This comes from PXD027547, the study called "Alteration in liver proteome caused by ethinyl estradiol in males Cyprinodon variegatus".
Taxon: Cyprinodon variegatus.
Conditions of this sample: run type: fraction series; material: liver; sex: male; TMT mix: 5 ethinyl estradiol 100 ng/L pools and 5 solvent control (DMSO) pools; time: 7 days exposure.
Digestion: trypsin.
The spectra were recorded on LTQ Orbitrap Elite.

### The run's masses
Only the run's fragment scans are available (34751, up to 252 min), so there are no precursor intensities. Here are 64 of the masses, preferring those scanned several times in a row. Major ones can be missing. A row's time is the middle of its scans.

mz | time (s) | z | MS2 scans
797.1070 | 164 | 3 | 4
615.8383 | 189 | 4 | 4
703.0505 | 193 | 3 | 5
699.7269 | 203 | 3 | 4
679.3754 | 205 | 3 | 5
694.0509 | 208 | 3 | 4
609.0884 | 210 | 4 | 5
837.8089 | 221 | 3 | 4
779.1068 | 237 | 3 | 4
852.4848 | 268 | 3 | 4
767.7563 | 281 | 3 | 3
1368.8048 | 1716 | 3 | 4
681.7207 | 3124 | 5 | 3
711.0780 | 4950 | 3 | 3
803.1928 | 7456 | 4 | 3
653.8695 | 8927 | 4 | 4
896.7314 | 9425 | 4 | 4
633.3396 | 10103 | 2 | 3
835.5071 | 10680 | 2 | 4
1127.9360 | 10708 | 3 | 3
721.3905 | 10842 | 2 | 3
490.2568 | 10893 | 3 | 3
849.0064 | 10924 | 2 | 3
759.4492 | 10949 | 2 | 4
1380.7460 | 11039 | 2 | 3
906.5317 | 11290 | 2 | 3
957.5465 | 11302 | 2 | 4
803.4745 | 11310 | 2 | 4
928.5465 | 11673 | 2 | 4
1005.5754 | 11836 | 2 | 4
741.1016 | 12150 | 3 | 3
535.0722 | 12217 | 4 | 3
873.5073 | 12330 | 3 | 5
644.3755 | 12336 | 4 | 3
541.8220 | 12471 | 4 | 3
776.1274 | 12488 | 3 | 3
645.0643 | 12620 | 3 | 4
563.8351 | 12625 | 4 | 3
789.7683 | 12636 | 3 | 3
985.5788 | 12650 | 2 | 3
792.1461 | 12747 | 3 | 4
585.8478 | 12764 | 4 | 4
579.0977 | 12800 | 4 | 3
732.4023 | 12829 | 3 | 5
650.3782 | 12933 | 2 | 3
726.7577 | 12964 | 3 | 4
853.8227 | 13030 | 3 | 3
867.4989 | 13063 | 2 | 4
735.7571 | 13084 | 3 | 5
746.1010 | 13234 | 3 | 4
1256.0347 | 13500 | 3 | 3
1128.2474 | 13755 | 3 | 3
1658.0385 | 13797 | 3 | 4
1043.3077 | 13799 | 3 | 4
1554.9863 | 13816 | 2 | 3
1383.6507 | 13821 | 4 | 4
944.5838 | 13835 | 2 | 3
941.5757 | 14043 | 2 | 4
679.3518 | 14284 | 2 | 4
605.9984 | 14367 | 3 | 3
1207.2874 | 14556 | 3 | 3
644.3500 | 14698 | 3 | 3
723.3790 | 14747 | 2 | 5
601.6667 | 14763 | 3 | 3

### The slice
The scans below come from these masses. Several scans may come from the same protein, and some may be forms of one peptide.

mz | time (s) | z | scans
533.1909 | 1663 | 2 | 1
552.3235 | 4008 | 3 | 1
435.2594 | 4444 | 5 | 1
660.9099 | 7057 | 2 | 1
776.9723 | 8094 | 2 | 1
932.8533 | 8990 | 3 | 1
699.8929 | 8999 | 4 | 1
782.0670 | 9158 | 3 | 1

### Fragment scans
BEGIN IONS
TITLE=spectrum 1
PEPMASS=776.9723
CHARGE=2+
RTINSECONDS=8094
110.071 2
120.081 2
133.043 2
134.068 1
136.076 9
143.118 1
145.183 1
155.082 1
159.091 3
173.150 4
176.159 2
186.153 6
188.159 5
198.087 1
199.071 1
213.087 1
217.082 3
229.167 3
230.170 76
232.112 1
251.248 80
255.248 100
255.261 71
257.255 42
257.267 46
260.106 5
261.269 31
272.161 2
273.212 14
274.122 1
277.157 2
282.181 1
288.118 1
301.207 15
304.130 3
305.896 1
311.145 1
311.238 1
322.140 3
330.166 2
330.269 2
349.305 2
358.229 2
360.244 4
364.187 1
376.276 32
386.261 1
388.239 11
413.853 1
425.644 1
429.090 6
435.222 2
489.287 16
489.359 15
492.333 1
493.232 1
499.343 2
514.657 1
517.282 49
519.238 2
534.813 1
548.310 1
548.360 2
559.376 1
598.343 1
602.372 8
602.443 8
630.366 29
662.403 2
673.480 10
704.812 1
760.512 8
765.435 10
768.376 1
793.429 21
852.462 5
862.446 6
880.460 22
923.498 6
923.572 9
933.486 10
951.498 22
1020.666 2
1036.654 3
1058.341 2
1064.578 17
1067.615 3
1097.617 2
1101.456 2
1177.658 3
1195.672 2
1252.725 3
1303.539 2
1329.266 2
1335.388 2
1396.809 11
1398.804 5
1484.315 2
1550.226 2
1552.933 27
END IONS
Best match: (tmt)-ASELYSALIK(tmt)
Posterior probability: 99%
Source protein: CAAX prenyl protease (A0A3Q2GQ54)
Peak labels:
ion	m/z
Y immonium	136.076
tag ion	230.170
int. SAL	272.161
a1	273.212
b1	301.207
int. YSA-H2O	304.130
int. YSA	322.140
int. SEL	330.166
a2	360.244
int. LYS	364.187
y1	376.276
b2	388.239
int. LYSA	435.222
a3	489.287
y2	489.359
int. SELY	493.232
b3	517.282
a4	602.372
y3	602.443
b4	630.366
y4	673.480
y5	760.512
a5	765.435
b5	793.429
a6	852.462
b6-H2O	862.446
b6	880.460
a7	923.498
y6	923.572
b7-H2O	933.486
b7	951.498
y7	1036.654
b8	1064.578
b9	1177.658
y9	1252.725
prec	1552.933

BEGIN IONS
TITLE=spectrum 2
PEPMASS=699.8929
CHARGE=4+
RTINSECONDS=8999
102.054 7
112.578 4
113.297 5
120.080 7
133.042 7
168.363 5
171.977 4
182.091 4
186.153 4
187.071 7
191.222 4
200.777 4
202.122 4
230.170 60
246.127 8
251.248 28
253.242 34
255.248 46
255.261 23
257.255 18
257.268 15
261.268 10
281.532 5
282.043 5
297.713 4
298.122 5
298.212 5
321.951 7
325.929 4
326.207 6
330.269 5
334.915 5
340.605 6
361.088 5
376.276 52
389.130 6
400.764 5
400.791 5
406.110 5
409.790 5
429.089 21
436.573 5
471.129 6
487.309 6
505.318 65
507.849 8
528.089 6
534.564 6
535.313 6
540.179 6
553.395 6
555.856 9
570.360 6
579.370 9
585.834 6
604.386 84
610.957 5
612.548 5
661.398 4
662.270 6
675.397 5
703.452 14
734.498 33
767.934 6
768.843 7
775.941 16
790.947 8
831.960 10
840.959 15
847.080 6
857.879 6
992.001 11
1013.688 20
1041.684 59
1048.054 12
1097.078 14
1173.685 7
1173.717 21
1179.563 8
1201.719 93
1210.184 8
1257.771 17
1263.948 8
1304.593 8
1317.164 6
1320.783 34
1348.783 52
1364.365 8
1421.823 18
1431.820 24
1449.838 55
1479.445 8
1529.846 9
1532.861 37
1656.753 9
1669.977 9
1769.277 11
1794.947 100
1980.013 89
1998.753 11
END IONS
Best match: (tmt)-FK(tmt)PPLC(cam)FTTEDADLVVEK(tmt)
Posterior probability: 99%
Source protein: Ethanolamine-phosphate phospho-lyase (A0A3Q2GM32)
Peak labels:
ion	m/z
E immonium	102.054
F immonium	120.080
C(cam) immonium	133.042
int. DA	187.071
tag ion	230.170
y1	376.276
y2-H2O	487.309
y2	505.318
y3	604.386
y4	703.452
b2	734.498
b9(2+)	775.941
b10-NH3(2+)	831.960
a5	1013.688
b5	1041.684
b15(2+)	1097.078
a6	1173.717
b6	1201.719
a7	1320.783
b7	1348.783
b8-H2O	1431.820
b8	1449.838
b9-H2O	1532.861
b11	1794.947

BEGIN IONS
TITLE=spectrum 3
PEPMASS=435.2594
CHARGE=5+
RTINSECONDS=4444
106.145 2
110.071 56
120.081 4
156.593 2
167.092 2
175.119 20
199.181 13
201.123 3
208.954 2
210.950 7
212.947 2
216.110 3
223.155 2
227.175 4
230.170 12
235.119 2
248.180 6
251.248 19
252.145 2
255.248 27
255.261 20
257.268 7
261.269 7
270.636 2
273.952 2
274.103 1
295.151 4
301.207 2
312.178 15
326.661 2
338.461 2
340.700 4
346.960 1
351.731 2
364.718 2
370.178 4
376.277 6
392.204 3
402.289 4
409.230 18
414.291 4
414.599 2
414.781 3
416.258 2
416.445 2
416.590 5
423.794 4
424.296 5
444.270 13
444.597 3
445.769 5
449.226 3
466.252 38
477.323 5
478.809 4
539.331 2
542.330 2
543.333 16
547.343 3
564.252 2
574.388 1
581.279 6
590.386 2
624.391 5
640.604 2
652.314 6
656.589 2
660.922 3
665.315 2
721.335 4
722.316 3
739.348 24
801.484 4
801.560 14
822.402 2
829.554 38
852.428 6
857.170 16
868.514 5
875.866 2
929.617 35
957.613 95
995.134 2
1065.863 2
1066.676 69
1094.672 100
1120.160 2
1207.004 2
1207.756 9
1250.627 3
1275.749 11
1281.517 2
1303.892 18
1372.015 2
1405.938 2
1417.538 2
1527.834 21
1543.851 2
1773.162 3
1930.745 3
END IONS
Best match: (tmt)-LK(tmt)EQHILLSADGPHR
Posterior probability: 99%
Source protein: Ethanolamine-phosphate phospho-lyase (A0A3Q2GM32)
Peak labels:
ion	m/z
H immonium	110.071
y2(2+)	156.593
y1	175.119
int. IL-CO	199.181
int. LS	201.123
int. IL	227.175
tag ion	230.170
int. PH	235.119
int. SAD	274.103
y2-NH3	295.151
y2	312.178
y6(2+)	326.661
y7(2+)	370.178
y3-NH3	392.204
y3	409.230
y4-NH3	449.226
y4	466.252
b5-NH3(2+)	539.331
y5-NH3	564.252
y5	581.279
y6	652.314
b7(2+)	660.922
y7-H2O	721.335
y7-NH3	722.316
y7	739.348
a3	801.560
b3	829.554
y8	852.428
a4	929.617
b4	957.613
a5	1066.676
b5	1094.672
b6	1207.756

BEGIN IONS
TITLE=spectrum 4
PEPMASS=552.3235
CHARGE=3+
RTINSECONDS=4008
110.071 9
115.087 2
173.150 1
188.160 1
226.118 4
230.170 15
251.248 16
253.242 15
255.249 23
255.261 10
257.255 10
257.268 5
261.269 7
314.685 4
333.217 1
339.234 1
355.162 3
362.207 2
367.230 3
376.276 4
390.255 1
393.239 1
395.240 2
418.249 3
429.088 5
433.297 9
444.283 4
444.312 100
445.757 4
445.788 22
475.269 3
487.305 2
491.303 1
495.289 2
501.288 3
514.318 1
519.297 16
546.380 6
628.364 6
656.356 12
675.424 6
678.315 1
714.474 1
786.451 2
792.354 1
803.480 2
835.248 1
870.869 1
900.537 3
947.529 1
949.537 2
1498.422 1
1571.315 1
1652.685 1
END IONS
Best match: (tmt)-STTHVPQELGK(tmt)
Posterior probability: 99%
Source protein: CAAX prenyl protease (A0A3Q2GQ54)
Peak labels:
ion	m/z
H immonium	110.071
tag ion	230.170
int. PQE	355.162
y1	376.276
a2	390.255
y5-H2O(2+)	393.239
b2	418.249
y2	433.297
a3	491.303
b3-H2O	501.288
b3	519.297
y3	546.380
a4	628.364
b4	656.356
y4	675.424
y5-NH3	786.451
y5	803.480
y6	900.537

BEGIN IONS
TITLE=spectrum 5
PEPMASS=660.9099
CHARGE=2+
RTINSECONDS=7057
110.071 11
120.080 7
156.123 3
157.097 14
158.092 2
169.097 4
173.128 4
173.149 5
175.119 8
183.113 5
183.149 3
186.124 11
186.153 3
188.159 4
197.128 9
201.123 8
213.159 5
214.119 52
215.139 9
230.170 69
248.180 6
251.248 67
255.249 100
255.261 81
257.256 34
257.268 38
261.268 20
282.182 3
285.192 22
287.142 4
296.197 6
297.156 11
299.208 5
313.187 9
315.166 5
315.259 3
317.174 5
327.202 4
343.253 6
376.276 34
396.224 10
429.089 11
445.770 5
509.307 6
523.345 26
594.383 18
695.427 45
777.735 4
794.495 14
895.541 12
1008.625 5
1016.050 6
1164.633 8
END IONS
Best match: VGGVLTVTAFK(tmt)
Posterior probability: 99%
Source protein: Alpha-2-HS-glycoprotein 2 (A0A3Q2DWT3)
Peak labels:
ion	m/z
F immonium	120.080
b2	157.097
a3	186.124
b3	214.119
tag ion	230.170
a4	285.192
b4	313.187
int. GGVL	327.202
y1	376.276
b6-H2O	509.307
y2	523.345
y3	594.383
y4	695.427
y5	794.495
y6	895.541
y7	1008.625

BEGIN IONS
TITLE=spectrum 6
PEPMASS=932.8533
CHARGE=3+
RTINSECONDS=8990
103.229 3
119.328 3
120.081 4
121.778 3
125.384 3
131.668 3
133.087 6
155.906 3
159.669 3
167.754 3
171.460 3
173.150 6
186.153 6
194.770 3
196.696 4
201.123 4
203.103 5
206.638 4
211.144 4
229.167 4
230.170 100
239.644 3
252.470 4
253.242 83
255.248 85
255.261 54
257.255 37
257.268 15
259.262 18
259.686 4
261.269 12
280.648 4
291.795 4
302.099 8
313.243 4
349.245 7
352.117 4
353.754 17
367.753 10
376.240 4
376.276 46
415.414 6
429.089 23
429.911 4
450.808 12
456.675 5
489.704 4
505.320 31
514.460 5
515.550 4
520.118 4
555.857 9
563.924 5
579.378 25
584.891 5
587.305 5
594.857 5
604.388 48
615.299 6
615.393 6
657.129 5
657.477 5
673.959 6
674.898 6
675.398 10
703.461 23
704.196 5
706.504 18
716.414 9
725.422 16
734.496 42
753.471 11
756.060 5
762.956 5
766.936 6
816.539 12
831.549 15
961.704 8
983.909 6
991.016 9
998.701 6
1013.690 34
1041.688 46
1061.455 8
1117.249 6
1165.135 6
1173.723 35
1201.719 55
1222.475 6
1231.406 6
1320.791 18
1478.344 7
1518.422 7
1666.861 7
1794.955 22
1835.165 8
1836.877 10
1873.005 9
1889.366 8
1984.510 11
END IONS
The same neutral mass as scan 2, at another charge and at about the same time. Shared peaks include that scan's b2, b5, b6, b11, y1, y2, y3 and y4.
Best match: (tmt)-FK(tmt)PPLC(cam)FTTEDADLVVEK(tmt)
Posterior probability: 99%
Source protein: Ethanolamine-phosphate phospho-lyase (A0A3Q2GM32)
Peak labels:
ion	m/z
F immonium	120.081
tag ion	230.170
int. DAD	302.099
a1	349.245
b2(2+)	367.753
y1	376.276
y2	505.320
y3	604.388
int. PPLC(cam)F	615.299
b7(2+)	674.898
y4	703.461
a2	706.504
b8-H2O(2+)	716.414
b8(2+)	725.422
b2	734.496
b9-H2O(2+)	766.936
y5	816.539
b3	831.549
b13(2+)	991.016
a5	1013.690
b5	1041.688
a6	1173.723
b6	1201.719
b11	1794.955

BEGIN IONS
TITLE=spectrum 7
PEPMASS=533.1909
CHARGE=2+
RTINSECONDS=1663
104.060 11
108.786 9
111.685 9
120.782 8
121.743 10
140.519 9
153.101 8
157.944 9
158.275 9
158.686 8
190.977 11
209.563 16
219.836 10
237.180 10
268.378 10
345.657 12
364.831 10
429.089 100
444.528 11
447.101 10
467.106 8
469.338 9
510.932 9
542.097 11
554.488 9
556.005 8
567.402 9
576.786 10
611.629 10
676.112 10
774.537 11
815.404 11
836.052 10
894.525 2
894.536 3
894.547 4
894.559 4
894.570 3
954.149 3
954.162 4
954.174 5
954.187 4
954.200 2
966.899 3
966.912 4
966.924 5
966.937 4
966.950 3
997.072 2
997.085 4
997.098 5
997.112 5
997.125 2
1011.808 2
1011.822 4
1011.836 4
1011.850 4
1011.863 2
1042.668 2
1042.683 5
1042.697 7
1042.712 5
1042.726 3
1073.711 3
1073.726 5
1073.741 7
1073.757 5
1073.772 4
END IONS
Best match: unknown

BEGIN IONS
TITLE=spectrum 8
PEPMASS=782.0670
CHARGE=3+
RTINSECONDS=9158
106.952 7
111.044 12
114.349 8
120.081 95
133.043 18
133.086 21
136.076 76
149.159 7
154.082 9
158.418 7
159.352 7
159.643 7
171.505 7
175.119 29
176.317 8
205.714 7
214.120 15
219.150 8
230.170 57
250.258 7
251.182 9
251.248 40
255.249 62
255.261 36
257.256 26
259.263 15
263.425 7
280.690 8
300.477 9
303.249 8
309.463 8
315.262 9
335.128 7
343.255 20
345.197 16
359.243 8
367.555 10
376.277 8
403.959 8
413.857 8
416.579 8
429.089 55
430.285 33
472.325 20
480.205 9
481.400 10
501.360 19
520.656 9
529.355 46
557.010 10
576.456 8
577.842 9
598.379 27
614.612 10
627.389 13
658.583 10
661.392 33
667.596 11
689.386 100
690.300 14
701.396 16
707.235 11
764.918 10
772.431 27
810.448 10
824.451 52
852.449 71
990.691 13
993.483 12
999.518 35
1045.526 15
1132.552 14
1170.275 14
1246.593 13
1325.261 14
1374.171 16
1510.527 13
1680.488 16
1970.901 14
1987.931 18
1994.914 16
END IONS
Best match: (tmt)-LSVC(cam)YFVNSGSEANDLALR
Posterior probability: 99%
Source protein: Ethanolamine-phosphate phospho-lyase (A0A3Q2GM32)
Peak labels:
ion	m/z
F immonium	120.081
C(cam) immonium	133.043
Y immonium	136.076
y1	175.119
int. VN	214.120
tag ion	230.170
a1	315.262
b1	343.255
y3	359.243
b2	430.285
y4	472.325
a3	501.360
b3	529.355
a4	661.392
b4	689.386
y6	701.396
y7	772.431
a5	824.451
b5	852.449
b6	999.518
y10	1045.526
y11	1132.552
y12	1246.593

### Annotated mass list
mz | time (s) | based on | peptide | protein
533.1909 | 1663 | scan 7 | unknown | -
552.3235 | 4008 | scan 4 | (tmt)-STTHVPQELGK(tmt) | CAAX prenyl protease (A0A3Q2GQ54)
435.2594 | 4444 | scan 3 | (tmt)-LK(tmt)EQHILLSADGPHR | Ethanolamine-phosphate phospho-lyase (A0A3Q2GM32)
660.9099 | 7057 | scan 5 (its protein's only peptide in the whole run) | VGGVLTVTAFK(tmt) | Alpha-2-HS-glycoprotein 2 (A0A3Q2DWT3) (rests on one peptide)
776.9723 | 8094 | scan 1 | (tmt)-ASELYSALIK(tmt) | CAAX prenyl protease (A0A3Q2GQ54)
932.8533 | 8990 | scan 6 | (tmt)-FK(tmt)PPLC(cam)FTTEDADLVVEK(tmt) | Ethanolamine-phosphate phospho-lyase (A0A3Q2GM32)
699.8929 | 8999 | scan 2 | (tmt)-FK(tmt)PPLC(cam)FTTEDADLVVEK(tmt) | Ethanolamine-phosphate phospho-lyase (A0A3Q2GM32)
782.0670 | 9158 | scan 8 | (tmt)-LSVC(cam)YFVNSGSEANDLALR | Ethanolamine-phosphate phospho-lyase (A0A3Q2GM32)

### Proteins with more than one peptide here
- Scans 1 and 4: 2 peptides of CAAX prenyl protease (A0A3Q2GQ54). These scans cover residues 42-52 and 420-429 of its 467 residues.
- Scans 2, 3, 6 and 8: 3 peptides of Ethanolamine-phosphate phospho-lyase (A0A3Q2GM32). These scans cover residues 30-48, 320-334 and 339-356 of its 410 residues.